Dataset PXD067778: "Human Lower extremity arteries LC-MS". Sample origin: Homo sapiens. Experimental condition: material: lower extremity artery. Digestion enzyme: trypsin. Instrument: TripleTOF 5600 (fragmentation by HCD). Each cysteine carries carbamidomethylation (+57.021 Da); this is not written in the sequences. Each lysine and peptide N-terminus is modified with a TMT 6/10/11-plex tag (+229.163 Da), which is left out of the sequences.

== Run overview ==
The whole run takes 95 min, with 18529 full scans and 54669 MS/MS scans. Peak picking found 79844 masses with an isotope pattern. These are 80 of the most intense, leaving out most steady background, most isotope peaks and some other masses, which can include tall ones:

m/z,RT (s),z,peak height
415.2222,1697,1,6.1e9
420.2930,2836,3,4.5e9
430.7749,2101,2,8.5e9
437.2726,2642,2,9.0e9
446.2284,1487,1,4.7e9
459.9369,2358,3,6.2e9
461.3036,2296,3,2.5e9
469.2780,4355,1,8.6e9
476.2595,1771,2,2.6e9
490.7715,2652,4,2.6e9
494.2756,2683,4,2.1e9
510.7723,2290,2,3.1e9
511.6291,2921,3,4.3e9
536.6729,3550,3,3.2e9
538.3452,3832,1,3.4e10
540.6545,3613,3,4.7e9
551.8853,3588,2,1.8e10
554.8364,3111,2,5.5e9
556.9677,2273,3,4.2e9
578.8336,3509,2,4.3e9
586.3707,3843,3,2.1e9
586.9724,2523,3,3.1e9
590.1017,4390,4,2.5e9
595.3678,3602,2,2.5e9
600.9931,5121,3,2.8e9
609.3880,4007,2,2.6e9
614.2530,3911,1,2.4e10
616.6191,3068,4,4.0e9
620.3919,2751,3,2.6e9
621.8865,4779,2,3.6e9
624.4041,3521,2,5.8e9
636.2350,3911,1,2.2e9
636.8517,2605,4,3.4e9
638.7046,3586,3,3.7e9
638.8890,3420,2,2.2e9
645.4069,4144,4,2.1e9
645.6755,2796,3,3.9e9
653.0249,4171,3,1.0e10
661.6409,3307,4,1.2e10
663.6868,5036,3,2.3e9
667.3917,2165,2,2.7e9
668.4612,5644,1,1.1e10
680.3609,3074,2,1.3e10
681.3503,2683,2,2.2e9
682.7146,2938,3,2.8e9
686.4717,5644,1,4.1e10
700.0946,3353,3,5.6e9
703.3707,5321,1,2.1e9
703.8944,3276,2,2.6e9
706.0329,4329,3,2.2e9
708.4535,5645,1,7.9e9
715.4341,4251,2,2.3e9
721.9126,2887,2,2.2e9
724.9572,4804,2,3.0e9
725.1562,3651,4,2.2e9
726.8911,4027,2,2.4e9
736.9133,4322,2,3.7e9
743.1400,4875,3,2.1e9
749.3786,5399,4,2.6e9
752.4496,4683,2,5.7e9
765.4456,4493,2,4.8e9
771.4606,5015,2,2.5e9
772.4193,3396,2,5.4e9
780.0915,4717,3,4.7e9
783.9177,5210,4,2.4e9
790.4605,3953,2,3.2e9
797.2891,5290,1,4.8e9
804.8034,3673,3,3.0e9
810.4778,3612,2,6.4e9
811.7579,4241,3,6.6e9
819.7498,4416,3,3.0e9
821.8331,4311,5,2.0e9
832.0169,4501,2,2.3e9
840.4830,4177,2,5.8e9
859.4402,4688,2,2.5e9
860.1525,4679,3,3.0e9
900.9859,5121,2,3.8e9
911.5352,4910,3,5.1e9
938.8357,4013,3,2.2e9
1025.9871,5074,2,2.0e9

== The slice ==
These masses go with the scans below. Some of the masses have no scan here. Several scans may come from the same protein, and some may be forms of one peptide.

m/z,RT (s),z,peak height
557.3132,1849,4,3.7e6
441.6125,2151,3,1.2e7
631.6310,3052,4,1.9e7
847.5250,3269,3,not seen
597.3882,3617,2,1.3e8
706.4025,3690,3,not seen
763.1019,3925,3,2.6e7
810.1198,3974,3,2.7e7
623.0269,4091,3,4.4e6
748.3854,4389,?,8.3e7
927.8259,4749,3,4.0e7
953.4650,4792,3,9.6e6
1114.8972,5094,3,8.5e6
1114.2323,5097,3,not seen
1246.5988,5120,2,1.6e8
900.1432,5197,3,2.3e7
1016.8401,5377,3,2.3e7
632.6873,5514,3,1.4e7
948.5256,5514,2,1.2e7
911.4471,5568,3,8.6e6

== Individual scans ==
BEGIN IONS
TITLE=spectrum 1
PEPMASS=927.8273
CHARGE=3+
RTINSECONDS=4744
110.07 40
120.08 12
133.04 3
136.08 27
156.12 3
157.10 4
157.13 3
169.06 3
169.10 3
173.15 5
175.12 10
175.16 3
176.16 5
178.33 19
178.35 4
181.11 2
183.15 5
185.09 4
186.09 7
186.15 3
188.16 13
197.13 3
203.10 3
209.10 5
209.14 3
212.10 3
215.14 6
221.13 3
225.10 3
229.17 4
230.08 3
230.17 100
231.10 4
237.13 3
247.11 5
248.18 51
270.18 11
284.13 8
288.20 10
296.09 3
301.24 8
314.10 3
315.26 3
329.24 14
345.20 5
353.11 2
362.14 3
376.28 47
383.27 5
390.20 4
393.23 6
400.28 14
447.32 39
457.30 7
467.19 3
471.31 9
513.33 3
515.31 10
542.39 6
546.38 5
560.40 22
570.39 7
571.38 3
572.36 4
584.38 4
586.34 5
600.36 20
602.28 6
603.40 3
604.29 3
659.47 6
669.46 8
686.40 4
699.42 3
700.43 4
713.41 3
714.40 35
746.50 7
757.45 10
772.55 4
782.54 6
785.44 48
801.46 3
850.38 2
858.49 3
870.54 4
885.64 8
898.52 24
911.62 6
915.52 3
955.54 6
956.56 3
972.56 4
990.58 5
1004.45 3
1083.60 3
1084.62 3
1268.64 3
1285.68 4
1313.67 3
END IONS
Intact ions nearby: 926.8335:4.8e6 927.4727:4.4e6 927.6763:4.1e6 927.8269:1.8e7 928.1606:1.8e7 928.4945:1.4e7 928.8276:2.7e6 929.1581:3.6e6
Top hit: VAAENAIGQSDYTEIEDSVLAK
How sure: confident, 99%
Also possible: n/a
Ions assigned: 136.08: immonium Y; 230.17: tag ion; 301.24: a1; 329.24: b1; 376.28: y1; 400.28: b2; 447.32: y2; 471.31: b3; 542.39: y3-H2O; 560.40: y3; 572.36: a4; 600.36: b4; 659.47: y4; 714.40: b5; 746.50: y5; 757.45: a6; 785.44: b6; 898.52: b7; 955.54: b8; 972.56: y7-H2O; 990.58: y7; 1083.60: b9; 1268.64: b11-NH3; 1285.68: b11

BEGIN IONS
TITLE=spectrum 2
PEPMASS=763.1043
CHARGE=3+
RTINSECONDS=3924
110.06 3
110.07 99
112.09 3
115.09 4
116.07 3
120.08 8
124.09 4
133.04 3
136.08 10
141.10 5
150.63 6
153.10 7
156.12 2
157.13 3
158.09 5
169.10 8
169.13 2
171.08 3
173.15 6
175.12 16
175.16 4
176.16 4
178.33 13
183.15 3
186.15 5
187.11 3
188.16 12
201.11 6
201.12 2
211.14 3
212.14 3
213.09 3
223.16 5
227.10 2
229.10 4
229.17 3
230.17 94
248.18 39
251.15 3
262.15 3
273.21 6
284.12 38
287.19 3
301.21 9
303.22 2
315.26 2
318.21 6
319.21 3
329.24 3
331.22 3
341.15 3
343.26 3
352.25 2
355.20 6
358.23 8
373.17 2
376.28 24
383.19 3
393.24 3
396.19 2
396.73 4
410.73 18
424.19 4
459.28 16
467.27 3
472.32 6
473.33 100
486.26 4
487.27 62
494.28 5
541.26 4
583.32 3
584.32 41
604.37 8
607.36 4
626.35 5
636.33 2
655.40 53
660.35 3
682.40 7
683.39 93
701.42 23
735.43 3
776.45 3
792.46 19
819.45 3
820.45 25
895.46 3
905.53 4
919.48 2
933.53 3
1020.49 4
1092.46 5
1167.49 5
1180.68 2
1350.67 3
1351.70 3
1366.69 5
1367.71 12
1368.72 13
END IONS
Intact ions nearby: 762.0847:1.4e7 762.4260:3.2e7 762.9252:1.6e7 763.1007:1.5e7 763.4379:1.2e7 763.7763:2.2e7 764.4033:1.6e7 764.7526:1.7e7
Top hit: AGEPVHIPADVTGLPMPK
How sure: confident, 99%
Also possible: n/a
Ions assigned: 110.07: immonium H; 141.10: internal-PA-CO; 169.10: internal-PA; 183.15: internal-IP-CO; 201.11: internal-PM-CO; 201.12: internal-VT; 211.14: internal-IP; 223.16: internal-HI-CO; 227.10: internal-EP; 229.10: internal-PM; 230.17: tag ion; 251.15: internal-HI; 273.21: a1; 284.12: internal-GEP; 301.21: b1; 358.23: b2; 373.17: internal-DVTG; 376.28: y1; 383.19: internal-GEPV; 410.73: b6^2; 459.28: a3; 467.27: b7^2; 473.33: y2; 487.27: b3; 541.26: internal-PADVTG; 584.32: b4; 604.37: y3; 655.40: a5; 683.39: b5; 701.42: y4; 792.46: a6; 820.45: b6; 933.53: b7

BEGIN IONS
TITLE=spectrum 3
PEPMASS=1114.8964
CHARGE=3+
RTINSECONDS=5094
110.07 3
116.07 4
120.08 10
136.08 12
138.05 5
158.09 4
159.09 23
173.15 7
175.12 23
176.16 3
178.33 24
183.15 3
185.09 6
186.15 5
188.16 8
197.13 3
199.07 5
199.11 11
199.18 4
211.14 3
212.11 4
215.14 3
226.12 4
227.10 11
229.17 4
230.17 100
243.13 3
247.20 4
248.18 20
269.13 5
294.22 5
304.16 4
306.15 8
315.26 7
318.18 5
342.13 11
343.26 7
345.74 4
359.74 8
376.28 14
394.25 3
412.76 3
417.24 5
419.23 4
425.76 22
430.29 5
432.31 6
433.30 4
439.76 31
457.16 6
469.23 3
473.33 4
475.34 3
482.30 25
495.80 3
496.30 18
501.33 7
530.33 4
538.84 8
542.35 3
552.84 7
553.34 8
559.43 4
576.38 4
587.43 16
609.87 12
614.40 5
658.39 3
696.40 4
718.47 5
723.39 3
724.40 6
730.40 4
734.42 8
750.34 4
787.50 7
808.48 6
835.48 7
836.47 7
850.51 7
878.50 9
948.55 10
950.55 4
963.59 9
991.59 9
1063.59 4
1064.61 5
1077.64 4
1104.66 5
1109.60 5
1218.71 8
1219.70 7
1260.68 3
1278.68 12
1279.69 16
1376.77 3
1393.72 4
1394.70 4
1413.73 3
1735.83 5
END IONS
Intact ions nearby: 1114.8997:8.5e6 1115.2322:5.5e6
Top hit: KMCLLNWSDPEDDGGSEITGFIIER at M+2
How sure: confident, 99%
Also possible: n/a
Ions assigned: 120.08: immonium F; 158.09: y1-NH3; 159.09: immonium W; 175.12: y1; 230.17: tag ion; 294.22: b1^2; 304.16: y2; 306.15: internal-TGF; 318.18: internal-GFI; 342.13: internal-DPE; 359.74: b2^2; 417.24: y3; 419.23: internal-ITGF; 439.76: b3^2; 457.16: internal-DPED; 496.30: b4^2; 530.33: y4; 552.84: b5^2; 553.34: b5^2 M+1; 559.43: a1; 587.43: b1; 609.87: b6^2; 718.47: b2; 734.42: y6; 835.48: y7; 850.51: a3; 878.50: b3; 948.55: y8; 963.59: a4; 991.59: b4; 1104.66: b5; 1218.71: b6; 1260.68: y12-H2O; 1278.68: y12; 1279.69: y12 M+1; 1393.72: y13

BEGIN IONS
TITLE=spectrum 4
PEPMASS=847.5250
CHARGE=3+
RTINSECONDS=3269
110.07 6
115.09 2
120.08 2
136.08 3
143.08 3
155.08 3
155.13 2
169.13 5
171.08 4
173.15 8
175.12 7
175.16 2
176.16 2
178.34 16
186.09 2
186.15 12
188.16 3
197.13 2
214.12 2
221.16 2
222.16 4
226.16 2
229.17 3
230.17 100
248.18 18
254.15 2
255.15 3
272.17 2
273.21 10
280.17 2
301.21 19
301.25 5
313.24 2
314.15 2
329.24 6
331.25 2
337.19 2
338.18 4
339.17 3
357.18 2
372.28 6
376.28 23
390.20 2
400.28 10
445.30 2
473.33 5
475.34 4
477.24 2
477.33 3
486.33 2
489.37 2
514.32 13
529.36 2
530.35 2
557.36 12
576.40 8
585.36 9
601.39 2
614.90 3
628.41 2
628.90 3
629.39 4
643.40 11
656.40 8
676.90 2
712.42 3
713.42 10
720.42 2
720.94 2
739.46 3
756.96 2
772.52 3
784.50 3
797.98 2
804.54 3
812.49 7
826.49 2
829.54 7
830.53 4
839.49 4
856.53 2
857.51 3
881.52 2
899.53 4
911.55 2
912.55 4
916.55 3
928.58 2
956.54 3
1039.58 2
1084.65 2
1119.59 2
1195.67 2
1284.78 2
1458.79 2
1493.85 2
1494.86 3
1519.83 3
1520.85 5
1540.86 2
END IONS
Top hit: AVNAAGVSKPSATVGPVTVK
How sure: fairly confident, 90%
Also possible: n/a
Ions assigned: 230.17: tag ion; 254.15: internal-VGP; 273.21: a1; 301.21: b1; 314.15: internal-NAAG; 357.18: internal-PSAT; 372.28: a2; 376.28: y1; 400.28: b2; 475.34: y2; 486.33: a3; 514.32: b3; 576.40: y3; 585.36: b4; 601.39: internal-GVSK; 628.90: b9^2; 656.40: b5; 712.42: b11-NH3^2; 713.42: b6; 720.94: b11^2; 772.52: y5; 784.50: a7; 797.98: b13-H2O^2; 812.49: b7; 829.54: y6; 856.53: y13-NH3^2; 881.52: b8-H2O; 899.53: b8; 1284.78: y11; 1494.86: b12-NH3

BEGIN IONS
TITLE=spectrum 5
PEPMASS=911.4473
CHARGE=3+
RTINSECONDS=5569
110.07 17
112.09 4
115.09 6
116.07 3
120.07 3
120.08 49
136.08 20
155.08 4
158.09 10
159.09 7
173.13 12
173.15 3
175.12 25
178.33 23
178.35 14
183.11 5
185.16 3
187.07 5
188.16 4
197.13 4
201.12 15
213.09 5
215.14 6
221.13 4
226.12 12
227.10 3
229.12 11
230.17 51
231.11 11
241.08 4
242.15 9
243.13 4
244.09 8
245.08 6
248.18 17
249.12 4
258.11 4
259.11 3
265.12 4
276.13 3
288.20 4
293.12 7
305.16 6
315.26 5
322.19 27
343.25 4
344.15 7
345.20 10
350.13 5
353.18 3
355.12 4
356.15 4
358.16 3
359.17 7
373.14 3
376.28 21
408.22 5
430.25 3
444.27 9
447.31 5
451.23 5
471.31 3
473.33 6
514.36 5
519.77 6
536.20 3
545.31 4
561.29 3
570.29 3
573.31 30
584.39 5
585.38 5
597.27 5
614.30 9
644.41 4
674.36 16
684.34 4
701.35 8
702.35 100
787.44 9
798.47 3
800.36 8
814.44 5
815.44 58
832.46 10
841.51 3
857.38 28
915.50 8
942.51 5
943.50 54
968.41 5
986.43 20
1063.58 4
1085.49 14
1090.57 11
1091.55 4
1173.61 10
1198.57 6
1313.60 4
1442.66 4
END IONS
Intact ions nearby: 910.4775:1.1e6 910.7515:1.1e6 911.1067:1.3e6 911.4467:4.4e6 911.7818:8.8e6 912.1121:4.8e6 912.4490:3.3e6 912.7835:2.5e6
Top hit: DVEELQFTVEDLVEGGEYEFR
How sure: confident, 99%
Also possible: n/a
Ions assigned: 112.09: immonium R-NH3; 120.08: immonium F; 136.08: immonium Y; 158.09: y1-NH3; 173.13: internal-TV-CO; 175.12: y1; 183.11: internal-TV-H2O; 187.07: internal-EG; 201.12: internal-TV; 215.14: internal-EL-CO; 221.13: internal-FT-CO; 226.12: y3^2; 229.12: internal-VE; 230.17: tag ion; 231.11: internal-FT-H2O; 242.15: internal-LQ; 243.13: internal-EL; 244.09: internal-EGG; 245.08: internal-ED; 249.12: internal-FT; 265.12: internal-EY-CO; 276.13: internal-QF; 293.12: internal-EY; 305.16: y2-NH3; 322.19: y2; 344.15: internal-VED; 345.20: b1; 350.13: internal-GEY; 358.16: internal-VEE; 373.14: internal-EGGE; 444.27: b2; 451.23: y3; 545.31: a3; 573.31: b3; 597.27: y4-NH3; 614.30: y4; 674.36: a4; 684.34: b4-H2O; 702.35: b4; 787.44: a5; 800.36: y6; 815.44: b5; 857.38: y7; 915.50: a6; 943.50: b6; 968.41: y8-H2O; 986.43: y8; 1085.49: y9; 1090.57: b7; 1173.61: b8-H2O; 1198.57: y10; 1313.60: y11; 1442.66: y12

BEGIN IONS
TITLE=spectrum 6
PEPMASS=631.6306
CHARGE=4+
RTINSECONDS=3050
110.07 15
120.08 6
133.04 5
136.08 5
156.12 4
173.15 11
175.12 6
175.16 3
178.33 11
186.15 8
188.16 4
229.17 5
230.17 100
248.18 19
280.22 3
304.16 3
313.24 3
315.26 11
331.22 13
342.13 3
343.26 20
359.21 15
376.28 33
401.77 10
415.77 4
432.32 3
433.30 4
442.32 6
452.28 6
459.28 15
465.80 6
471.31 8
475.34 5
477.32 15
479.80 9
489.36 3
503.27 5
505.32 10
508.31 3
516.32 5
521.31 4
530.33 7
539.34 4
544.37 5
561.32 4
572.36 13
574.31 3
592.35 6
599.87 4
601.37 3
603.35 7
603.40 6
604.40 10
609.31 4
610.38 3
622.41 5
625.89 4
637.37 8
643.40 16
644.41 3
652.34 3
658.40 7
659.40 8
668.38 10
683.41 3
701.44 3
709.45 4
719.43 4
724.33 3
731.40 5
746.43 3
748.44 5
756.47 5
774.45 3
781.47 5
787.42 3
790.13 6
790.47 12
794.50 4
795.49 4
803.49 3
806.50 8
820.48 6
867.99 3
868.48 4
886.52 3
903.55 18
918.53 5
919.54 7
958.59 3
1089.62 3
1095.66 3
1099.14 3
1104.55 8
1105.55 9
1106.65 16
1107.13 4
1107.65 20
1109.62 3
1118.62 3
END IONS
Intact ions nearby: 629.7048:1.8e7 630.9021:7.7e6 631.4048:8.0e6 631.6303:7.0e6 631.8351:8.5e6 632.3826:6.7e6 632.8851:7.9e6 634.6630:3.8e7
Top hit: KGWQTVDTTVKDTK
How sure: fairly confident, 90%
Also possible: n/a
Ions assigned: 230.17: tag ion; 376.28: y1; 415.77: b3^2; 477.32: y2; 479.80: b4^2; 530.33: b5^2; 592.35: y3; 625.89: y7^2; 637.37: b7^2; 683.41: y8^2; 774.45: y10-H2O^2; 958.59: b4
Likely co-fragmented peptide: TQIAICPNNHEVHIYEK, charge 4, m/z 631.84; its peaks: 459.28: b2; 505.32: y2; 572.36: b3; 643.40: b4; 668.38: y3; 781.47: y4; 918.53: y5

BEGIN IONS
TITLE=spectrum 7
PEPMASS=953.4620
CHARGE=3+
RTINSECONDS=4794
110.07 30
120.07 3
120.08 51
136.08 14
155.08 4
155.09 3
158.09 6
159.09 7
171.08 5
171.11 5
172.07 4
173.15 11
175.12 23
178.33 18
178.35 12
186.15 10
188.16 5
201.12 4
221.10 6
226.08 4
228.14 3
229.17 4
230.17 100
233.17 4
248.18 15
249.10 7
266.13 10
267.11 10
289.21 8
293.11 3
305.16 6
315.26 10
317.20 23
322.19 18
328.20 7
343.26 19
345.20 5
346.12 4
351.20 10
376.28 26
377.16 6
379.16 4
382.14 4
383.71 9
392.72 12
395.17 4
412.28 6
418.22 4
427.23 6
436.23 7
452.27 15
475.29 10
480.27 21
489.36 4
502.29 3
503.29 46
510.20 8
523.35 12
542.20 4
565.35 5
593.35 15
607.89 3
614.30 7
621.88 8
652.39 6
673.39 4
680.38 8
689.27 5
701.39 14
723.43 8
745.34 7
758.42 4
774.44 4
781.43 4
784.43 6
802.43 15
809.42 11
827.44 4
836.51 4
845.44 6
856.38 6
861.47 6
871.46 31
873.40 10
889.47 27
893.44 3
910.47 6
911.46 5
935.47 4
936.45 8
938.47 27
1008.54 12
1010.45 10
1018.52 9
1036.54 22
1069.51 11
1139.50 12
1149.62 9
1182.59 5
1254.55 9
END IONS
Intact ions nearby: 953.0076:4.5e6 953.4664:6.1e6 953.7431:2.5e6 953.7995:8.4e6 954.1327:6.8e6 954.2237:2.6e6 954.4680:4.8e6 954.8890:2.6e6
Top hit: LCPTTSFLVENLDEHQMYEFR
How sure: confident, 99%
Also possible: n/a
Ions assigned: 110.07: immonium H; 120.08: immonium F; 136.08: immonium Y; 158.09: y1-NH3; 175.12: y1; 230.17: tag ion; 305.16: y2-NH3; 315.26: a1; 322.19: y2; 343.26: b1; 377.16: internal-EHQ-H2O; 382.14: internal-DEH; 395.17: internal-EHQ; 475.29: a2; 503.29: b2; 510.20: internal-DEHQ; 614.30: y4; 673.39: a4; 701.39: b4; 745.34: y5; 774.44: a5; 784.43: b5-H2O; 802.43: b5; 861.47: a6; 871.46: b6-H2O; 873.40: y6; 889.47: b6; 1008.54: a7; 1010.45: y7; 1018.52: b7-H2O; 1036.54: b7; 1139.50: y8; 1149.62: b8
Likely co-fragmented peptide: SYLSEEMIAEFK, charge 2, m/z 953.01; its peaks: 376.28: y1; 480.27: b2; 523.35: y2; 593.35: b3; 652.39: y3; 680.38: b4; 723.43: y4; 809.42: b5; 836.51: y5; 938.47: b6; 1069.51: b7; 1182.59: b8

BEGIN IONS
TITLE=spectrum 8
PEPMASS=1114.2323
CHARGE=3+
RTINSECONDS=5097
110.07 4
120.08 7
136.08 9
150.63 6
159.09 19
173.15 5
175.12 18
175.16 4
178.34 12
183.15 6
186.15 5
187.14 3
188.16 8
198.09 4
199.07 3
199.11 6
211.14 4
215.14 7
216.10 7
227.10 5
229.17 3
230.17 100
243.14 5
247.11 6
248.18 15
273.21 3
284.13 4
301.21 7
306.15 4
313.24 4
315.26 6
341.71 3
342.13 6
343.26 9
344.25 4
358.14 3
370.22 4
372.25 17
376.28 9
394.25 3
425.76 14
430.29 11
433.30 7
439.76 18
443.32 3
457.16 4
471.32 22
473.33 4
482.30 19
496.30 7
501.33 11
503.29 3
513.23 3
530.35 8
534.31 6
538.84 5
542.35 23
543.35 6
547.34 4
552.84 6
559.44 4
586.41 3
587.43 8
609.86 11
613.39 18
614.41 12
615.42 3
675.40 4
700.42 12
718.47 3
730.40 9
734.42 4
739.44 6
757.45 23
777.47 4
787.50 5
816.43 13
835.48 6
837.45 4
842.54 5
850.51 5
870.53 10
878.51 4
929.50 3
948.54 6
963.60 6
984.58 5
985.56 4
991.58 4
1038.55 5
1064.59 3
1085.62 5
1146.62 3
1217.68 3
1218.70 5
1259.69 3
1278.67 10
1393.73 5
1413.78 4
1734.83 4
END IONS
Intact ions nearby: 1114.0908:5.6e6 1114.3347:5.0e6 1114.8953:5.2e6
Top hit: KMCLLNWSDPEDDGGSEITGFIIER
How sure: confident, 99%
Also possible: n/a
Ions assigned: 120.08: immonium F; 159.09: immonium W; 175.12: y1; 230.17: tag ion; 439.76: b3^2; 496.30: b4^2; 552.84: b5^2; 559.44: a1; 587.43: b1; 609.86: b6^2; 718.47: b2; 734.42: y6; 835.48: y7; 850.51: a3; 878.51: b3; 948.54: y8; 963.60: a4; 991.58: b4; 1146.62: y10-H2O; 1218.70: b6; 1278.67: y12; 1393.73: y13; 1734.83: y16

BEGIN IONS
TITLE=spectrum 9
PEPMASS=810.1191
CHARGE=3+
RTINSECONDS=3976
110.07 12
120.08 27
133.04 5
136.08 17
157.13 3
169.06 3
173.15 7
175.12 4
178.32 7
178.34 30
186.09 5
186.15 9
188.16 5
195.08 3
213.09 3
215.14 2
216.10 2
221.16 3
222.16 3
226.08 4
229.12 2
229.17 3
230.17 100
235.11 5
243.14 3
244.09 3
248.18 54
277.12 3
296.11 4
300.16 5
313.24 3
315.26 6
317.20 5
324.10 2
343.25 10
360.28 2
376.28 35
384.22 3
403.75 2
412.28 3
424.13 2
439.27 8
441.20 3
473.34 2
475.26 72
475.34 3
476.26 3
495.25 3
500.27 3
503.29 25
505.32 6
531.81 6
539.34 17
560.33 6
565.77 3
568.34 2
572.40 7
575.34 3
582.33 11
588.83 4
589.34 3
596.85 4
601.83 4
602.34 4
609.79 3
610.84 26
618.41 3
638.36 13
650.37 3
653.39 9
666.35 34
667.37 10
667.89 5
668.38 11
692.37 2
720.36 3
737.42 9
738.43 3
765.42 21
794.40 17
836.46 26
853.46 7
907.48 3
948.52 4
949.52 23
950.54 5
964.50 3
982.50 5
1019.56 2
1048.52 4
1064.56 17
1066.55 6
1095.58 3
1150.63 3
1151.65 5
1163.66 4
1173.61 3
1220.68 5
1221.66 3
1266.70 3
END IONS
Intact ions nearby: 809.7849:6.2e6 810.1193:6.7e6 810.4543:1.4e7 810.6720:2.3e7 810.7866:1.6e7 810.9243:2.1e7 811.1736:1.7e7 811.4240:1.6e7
Top hit: SKCDITGLLEGQEYK
How sure: confident, 99%
Also possible: n/a
Ions assigned: 133.04: immonium C(cam); 136.08: immonium Y; 230.17: tag ion; 300.16: internal-LEG; 317.20: b1; 376.28: y1; 475.26: b4^2; 531.81: b5^2; 539.34: y2; 582.33: b6^2; 601.83: b7-H2O^2; 610.84: b7^2; 650.37: y3-H2O; 668.38: y3; 853.46: y5; 949.52: b4; 964.50: y6-H2O; 982.50: y6; 1095.58: y7; 1163.66: b6; 1220.68: b7

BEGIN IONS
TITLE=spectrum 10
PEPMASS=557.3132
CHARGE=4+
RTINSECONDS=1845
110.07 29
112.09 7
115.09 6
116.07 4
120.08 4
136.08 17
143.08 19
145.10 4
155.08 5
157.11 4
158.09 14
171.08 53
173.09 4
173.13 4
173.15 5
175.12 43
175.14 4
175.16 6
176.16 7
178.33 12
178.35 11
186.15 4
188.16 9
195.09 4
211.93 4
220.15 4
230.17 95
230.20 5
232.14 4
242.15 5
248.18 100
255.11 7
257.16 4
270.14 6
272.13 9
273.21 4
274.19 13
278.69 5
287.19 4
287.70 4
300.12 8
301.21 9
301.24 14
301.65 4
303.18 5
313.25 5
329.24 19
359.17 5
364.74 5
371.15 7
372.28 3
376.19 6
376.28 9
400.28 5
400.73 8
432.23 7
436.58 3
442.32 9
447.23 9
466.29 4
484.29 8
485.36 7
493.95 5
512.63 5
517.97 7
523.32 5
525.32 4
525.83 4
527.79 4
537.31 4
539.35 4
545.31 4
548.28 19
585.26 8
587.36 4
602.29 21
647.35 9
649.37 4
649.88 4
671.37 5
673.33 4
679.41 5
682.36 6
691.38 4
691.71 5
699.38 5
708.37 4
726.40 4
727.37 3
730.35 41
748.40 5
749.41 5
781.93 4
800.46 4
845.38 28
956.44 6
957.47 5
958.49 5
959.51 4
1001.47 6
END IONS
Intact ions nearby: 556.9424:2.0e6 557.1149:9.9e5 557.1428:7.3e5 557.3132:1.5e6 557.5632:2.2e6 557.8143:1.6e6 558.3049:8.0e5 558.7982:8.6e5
Top hit: AVREDKGTYTVTASNR
How sure: confident, 99%
Also possible: n/a
Ions assigned: 112.09: immonium R-NH3; 136.08: immonium Y; 157.11: y1-H2O; 158.09: y1-NH3; 175.12: y1; 230.17: tag ion; 272.13: y2-NH3; 273.21: a1; 278.69: b3^2; 301.21: b1; 359.17: y3-NH3; 372.28: a2; 376.19: y3; 400.28: b2; 400.73: b5^2; 447.23: y4; 539.35: b3-NH3; 548.28: y5; 647.35: y6; 649.88: b8-NH3^2; 748.40: y7; 781.93: b10-NH3^2; 800.46: b5

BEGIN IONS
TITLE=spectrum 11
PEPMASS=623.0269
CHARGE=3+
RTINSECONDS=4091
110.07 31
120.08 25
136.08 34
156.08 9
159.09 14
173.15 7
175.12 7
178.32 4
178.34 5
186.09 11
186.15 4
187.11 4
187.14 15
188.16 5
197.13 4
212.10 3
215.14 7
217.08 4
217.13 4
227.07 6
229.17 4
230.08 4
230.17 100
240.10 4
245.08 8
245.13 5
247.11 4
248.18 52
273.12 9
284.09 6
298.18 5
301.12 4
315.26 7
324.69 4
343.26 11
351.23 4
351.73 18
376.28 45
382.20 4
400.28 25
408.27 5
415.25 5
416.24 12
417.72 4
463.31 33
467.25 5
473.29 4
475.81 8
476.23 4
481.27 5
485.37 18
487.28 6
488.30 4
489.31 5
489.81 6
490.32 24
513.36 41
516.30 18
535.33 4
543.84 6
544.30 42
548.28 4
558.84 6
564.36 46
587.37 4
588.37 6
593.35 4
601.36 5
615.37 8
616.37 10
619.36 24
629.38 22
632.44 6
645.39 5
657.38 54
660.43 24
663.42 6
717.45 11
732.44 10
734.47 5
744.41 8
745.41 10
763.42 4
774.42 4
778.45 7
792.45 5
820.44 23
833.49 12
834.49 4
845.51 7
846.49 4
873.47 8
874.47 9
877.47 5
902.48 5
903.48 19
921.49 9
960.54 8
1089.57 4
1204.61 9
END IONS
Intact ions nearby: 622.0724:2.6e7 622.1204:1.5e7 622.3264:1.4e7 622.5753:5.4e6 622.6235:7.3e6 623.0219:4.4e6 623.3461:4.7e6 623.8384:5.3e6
Top hit: ADAGIYTITLENK
How sure: confident, 99%
Also possible: n/a
Ions assigned: 136.08: immonium Y; 230.17: tag ion; 376.28: y1; 416.24: b2; 487.28: b3; 490.32: y2; 516.30: a4; 544.30: b4; 601.36: y3-H2O; 619.36: y3; 629.38: a5; 657.38: b5; 732.44: y4; 792.45: a6; 820.44: b6; 833.49: y5; 903.48: b7-H2O; 921.49: b7
Likely co-fragmented peptide: IGIFGQDEDVTSK, charge 3, m/z 623.01; its peaks: 400.28: b2; 463.31: y2; 513.36: b3; 564.36: y3; 660.43: b4; 663.42: y4; 778.45: y5; 960.54: b7; 1204.61: b9

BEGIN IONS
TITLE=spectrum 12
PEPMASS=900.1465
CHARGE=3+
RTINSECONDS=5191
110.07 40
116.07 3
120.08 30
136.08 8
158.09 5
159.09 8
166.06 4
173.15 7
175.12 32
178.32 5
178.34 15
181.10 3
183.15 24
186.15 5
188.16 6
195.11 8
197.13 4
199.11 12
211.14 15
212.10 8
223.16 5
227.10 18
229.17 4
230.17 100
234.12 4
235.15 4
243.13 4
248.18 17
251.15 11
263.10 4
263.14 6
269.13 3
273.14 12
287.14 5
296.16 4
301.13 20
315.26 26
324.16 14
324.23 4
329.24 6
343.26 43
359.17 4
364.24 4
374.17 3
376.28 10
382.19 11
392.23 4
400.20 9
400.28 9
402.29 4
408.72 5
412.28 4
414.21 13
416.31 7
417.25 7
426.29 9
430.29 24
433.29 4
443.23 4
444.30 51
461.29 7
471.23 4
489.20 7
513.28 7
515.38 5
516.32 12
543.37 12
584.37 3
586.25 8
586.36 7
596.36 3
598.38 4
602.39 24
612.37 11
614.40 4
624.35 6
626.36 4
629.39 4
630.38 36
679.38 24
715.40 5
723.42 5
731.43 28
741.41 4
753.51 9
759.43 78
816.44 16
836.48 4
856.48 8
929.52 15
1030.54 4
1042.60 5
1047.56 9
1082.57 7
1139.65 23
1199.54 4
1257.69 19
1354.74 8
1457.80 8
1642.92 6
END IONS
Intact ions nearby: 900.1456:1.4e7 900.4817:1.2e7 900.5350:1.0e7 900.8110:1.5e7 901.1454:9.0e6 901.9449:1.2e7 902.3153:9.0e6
Top hit: LTWEPPEFDGGTPILHYVLER
How sure: confident, 99%
Also possible: n/a
Ions assigned: 110.07: immonium H; 120.08: immonium F; 136.08: immonium Y; 158.09: y1-NH3; 159.09: immonium W; 175.12: y1; 181.10: internal-TP-H2O; 183.15: internal-PI-CO; 195.11: internal-PP; 199.11: internal-TP; 211.14: internal-PI; 223.16: internal-LH-CO; 227.10: internal-EP; 230.17: tag ion; 235.15: internal-YV-CO; 243.13: internal-LE; 251.15: internal-LH; 263.10: internal-FD; 263.14: internal-YV; 273.14: internal-HY-CO; 287.14: y2-NH3; 301.13: internal-HY; 315.26: a1; 324.16: internal-EPP; 324.23: internal-PIL; 343.26: b1; 364.24: internal-ILH; 374.17: internal-PEF; 400.20: y6-NH3^2; 408.72: y6^2; 414.21: internal-LHY; 416.31: a2; 417.25: y3; 426.29: b2-H2O; 444.30: b2; 461.29: internal-PILH; 471.23: internal-PPEF; 489.20: internal-PEFD; 513.28: internal-LHYV; 516.32: y4; 586.25: internal-PPEFD; 602.39: a3; 612.37: b3-H2O; 624.35: internal-PILHY; 630.38: b3; 679.38: y5; 723.42: internal-PILHYV; 731.43: a4; 741.41: b4-H2O; 759.43: b4; 816.44: y6; 856.48: b5; 929.52: y7; 1042.60: y8; 1082.57: b7; 1139.65: y9; 1354.74: y12

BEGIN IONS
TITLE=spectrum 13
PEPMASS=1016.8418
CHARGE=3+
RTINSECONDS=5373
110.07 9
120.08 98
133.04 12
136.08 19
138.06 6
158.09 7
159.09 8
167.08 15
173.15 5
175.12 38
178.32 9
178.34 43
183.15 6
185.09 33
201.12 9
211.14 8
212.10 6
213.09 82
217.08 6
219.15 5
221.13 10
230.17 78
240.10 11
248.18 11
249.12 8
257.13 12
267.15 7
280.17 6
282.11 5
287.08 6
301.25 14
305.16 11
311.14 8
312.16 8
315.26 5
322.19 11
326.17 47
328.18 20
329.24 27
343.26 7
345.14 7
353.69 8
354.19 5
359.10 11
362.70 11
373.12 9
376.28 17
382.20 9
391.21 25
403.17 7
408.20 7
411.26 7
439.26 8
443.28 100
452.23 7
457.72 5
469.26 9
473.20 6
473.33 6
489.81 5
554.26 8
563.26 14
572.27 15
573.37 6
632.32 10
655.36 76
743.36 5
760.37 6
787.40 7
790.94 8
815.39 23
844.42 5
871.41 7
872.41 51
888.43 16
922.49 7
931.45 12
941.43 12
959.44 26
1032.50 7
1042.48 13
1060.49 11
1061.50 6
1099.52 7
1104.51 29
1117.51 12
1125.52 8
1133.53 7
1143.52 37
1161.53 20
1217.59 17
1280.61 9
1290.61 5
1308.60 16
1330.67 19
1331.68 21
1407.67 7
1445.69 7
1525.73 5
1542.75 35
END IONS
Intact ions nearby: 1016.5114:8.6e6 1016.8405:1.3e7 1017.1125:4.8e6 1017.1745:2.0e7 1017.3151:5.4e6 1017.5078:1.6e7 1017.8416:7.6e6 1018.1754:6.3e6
Top hit: VNPDCGSTTFVVPDLLSEQQYFFR
How sure: confident, 99%
Also possible: n/a
Ions assigned: 120.08: immonium F; 133.04: immonium C(cam); 136.08: immonium Y; 158.09: y1-NH3; 175.12: y1; 185.09: internal-PD-CO; 201.12: internal-LS; 212.10: internal-NP; 213.09: internal-PD; 217.08: internal-SE; 221.13: internal-TF-CO; 230.17: tag ion; 249.12: internal-TF; 257.13: internal-QQ; 301.25: a1; 305.16: y2-NH3; 311.14: internal-YF; 322.19: y2; 326.17: internal-PDL; 329.24: b1; 373.12: internal-PDC; 443.28: b2; 452.23: y3-NH3; 469.26: y3; 473.20: internal-SEQQ; 632.32: y4; 655.36: b4; 743.36: y5-NH3; 760.37: y5; 787.40: a5; 815.39: b5; 844.42: a6; 871.41: y6-NH3; 872.41: b6; 888.43: y6; 941.43: b7-H2O; 959.44: b7; 1032.50: a8; 1042.48: b8-H2O; 1060.49: b8; 1104.51: y8; 1143.52: b9-H2O; 1161.53: b9; 1217.59: y9; 1280.61: a10; 1290.61: b10-H2O; 1308.60: b10; 1330.67: y10; 1331.68: y10 M+1; 1407.67: b11; 1445.69: y11; 1525.73: y12-NH3; 1542.75: y12

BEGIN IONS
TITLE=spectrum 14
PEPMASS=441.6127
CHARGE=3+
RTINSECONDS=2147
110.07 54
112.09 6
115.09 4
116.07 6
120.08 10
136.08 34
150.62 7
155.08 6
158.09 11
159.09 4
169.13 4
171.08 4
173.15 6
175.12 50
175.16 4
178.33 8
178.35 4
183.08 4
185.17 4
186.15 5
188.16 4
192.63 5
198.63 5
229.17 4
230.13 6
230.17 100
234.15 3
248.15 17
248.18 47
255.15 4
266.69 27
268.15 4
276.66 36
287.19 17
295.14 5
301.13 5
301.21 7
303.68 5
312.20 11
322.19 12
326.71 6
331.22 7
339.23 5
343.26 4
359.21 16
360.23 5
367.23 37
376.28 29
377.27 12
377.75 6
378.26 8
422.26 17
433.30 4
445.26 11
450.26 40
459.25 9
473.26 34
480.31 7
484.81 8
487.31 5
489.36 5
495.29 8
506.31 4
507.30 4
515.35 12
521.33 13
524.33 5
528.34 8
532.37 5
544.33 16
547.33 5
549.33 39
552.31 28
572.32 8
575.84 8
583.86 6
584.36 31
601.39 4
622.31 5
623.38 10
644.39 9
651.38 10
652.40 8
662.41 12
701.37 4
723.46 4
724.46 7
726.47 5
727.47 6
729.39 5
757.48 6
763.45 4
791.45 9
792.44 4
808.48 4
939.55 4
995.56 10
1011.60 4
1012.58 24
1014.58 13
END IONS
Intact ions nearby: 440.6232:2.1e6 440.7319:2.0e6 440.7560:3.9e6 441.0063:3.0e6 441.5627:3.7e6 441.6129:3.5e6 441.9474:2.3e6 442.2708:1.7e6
Top hit: GYVIEKR
How sure: tentative, 50%
Also possible: GYVLEKR - tentative, 50%
Ions assigned for the first candidate: 112.09: immonium R-NH3; 136.08: immonium Y; 158.09: y1-NH3; 175.12: y1; 230.17: tag ion; 266.69: y2^2; 287.19: b1; 331.22: y3^2; 422.26: a2; 450.26: b2; 515.35: y2-NH3; 521.33: a3; 549.33: b3; 662.41: b4; 757.48: y4-NH3; 791.45: b5

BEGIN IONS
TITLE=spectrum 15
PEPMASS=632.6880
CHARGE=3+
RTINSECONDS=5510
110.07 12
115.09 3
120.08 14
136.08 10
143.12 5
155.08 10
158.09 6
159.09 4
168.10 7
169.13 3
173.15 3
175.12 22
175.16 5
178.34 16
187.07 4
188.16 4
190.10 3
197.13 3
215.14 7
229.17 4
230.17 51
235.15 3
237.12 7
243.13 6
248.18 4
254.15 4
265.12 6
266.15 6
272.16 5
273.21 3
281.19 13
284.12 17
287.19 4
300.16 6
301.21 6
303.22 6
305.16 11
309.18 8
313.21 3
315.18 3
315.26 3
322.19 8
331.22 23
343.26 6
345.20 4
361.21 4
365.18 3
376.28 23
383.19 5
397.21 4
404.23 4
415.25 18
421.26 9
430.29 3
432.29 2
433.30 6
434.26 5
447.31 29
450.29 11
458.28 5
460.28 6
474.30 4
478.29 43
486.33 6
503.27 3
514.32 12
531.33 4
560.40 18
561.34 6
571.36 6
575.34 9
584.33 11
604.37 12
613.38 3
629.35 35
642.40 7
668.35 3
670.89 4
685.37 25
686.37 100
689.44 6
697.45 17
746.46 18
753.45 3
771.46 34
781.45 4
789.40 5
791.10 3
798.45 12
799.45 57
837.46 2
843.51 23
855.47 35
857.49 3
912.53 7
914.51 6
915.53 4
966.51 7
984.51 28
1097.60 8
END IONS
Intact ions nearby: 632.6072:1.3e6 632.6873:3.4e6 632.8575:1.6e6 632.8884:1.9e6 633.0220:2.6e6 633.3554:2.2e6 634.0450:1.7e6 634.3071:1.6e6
Top hit: ANVDGLLEGLTYVFR
How sure: confident, 99%
Also possible: n/a
Ions assigned: 120.08: immonium F; 136.08: immonium Y; 158.09: y1-NH3; 175.12: y1; 187.07: internal-EG; 197.13: internal-LT-H2O; 215.14: internal-LT; 230.17: tag ion; 237.12: internal-TY-CO; 243.13: internal-LE; 254.15: internal-GLT-H2O; 265.12: internal-TY; 272.16: internal-GLT; 273.21: a1; 300.16: internal-LEG; 301.21: b1; 305.16: y2-NH3; 322.19: y2; 404.23: y3-NH3; 415.25: b2; 421.26: y3; 486.33: a3; 514.32: b3; 629.35: b4; 685.37: y5; 686.37: b5; 771.46: a6; 781.45: b6-H2O; 798.45: y6; 799.45: b6; 837.46: y7-H2O; 855.47: y7; 912.53: b7; 966.51: y8-H2O; 984.51: y8; 1097.60: y9

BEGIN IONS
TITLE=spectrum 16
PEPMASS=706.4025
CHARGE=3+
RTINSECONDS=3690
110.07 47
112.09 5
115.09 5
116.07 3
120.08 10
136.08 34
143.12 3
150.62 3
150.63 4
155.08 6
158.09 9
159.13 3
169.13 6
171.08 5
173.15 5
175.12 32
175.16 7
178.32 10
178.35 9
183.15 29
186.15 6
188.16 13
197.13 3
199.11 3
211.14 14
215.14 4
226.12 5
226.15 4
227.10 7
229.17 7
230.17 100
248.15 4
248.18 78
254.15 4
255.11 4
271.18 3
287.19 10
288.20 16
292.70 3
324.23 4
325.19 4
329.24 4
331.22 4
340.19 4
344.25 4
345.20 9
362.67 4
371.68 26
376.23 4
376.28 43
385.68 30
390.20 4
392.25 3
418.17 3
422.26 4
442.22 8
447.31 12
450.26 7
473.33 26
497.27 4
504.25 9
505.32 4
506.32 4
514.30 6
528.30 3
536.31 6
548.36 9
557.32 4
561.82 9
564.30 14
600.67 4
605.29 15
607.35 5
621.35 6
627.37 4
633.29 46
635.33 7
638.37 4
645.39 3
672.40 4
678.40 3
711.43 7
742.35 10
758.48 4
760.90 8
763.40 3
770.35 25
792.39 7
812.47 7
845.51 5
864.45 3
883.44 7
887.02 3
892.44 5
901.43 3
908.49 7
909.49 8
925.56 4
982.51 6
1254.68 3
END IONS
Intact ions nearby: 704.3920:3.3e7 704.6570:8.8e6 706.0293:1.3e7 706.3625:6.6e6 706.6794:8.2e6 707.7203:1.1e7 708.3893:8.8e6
Top hit: CNEHLVPILTYTAK
How sure: confident, 99%
Also possible: n/a
Ions assigned: 110.07: immonium H; 136.08: immonium Y; 230.17: tag ion; 324.23: internal-PIL; 376.28: y1; 385.68: b4^2; 390.20: b1; 442.22: b5^2; 447.31: y2; 504.25: b2; 548.36: y3; 605.29: a3; 633.29: b3; 711.43: y4; 742.35: a4; 770.35: b4; 812.47: y5; 883.44: b5; 925.56: y6; 982.51: b6
Likely co-fragmented peptide: GYNAQEYYDRIPELR, charge 3, m/z 706.03; its peaks: 175.12: y1; 288.20: y2; 450.26: b2; 514.30: y4; 564.30: b3; 635.33: b4; 892.44: b6

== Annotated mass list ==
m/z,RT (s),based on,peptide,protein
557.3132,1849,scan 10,AVREDKGTYTVTASNR,TTN
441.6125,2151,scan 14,GYVIEKR (I or L uncertain),TTN
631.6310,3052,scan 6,KGWQTVDTTVKDTK,TTN
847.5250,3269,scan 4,AVNAAGVSKPSATVGPVTVK,TTN
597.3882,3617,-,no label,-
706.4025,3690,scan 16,CNEHLVPILTYTAK,TTN
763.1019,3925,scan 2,AGEPVHIPADVTGLPMPK,TTN
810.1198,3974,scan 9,SKCDITGLLEGQEYK,TTN
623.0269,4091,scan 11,ADAGIYTITLENK,TTN
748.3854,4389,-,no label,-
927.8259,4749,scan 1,VAAENAIGQSDYTEIEDSVLAK,TTN
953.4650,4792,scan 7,LCPTTSFLVENLDEHQMYEFR,TTN
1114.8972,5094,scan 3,KMCLLNWSDPEDDGGSEITGFIIER at M+2,TTN
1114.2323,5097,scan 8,KMCLLNWSDPEDDGGSEITGFIIER,TTN
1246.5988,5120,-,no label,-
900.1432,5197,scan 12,LTWEPPEFDGGTPILHYVLER,TTN
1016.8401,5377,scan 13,VNPDCGSTTFVVPDLLSEQQYFFR,TTN
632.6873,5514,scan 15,ANVDGLLEGLTYVFR,TTN
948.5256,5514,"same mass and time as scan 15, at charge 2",ANVDGLLEGLTYVFR,TTN
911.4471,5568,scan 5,DVEELQFTVEDLVEGGEYEFR,TTN

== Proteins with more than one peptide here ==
- Scans 1, 2, 3, 4, 5, 6, 7, 8, 9, 10, 11, 12, 13, 14, 15 and 16: 15 peptides of Titin (TTN, Q8WZ42). These scans cover residues 15055-15068, 15084-15105, 15379-15391, 15425-15445, 15556-15569, 15888-15902, 16138-16162, 16179-16193, 16275-16295, 16339-16356, 16394-16409, 16872-16878, 16888-16911, 16997-17017 and 17020-17039 of its 34350 residues.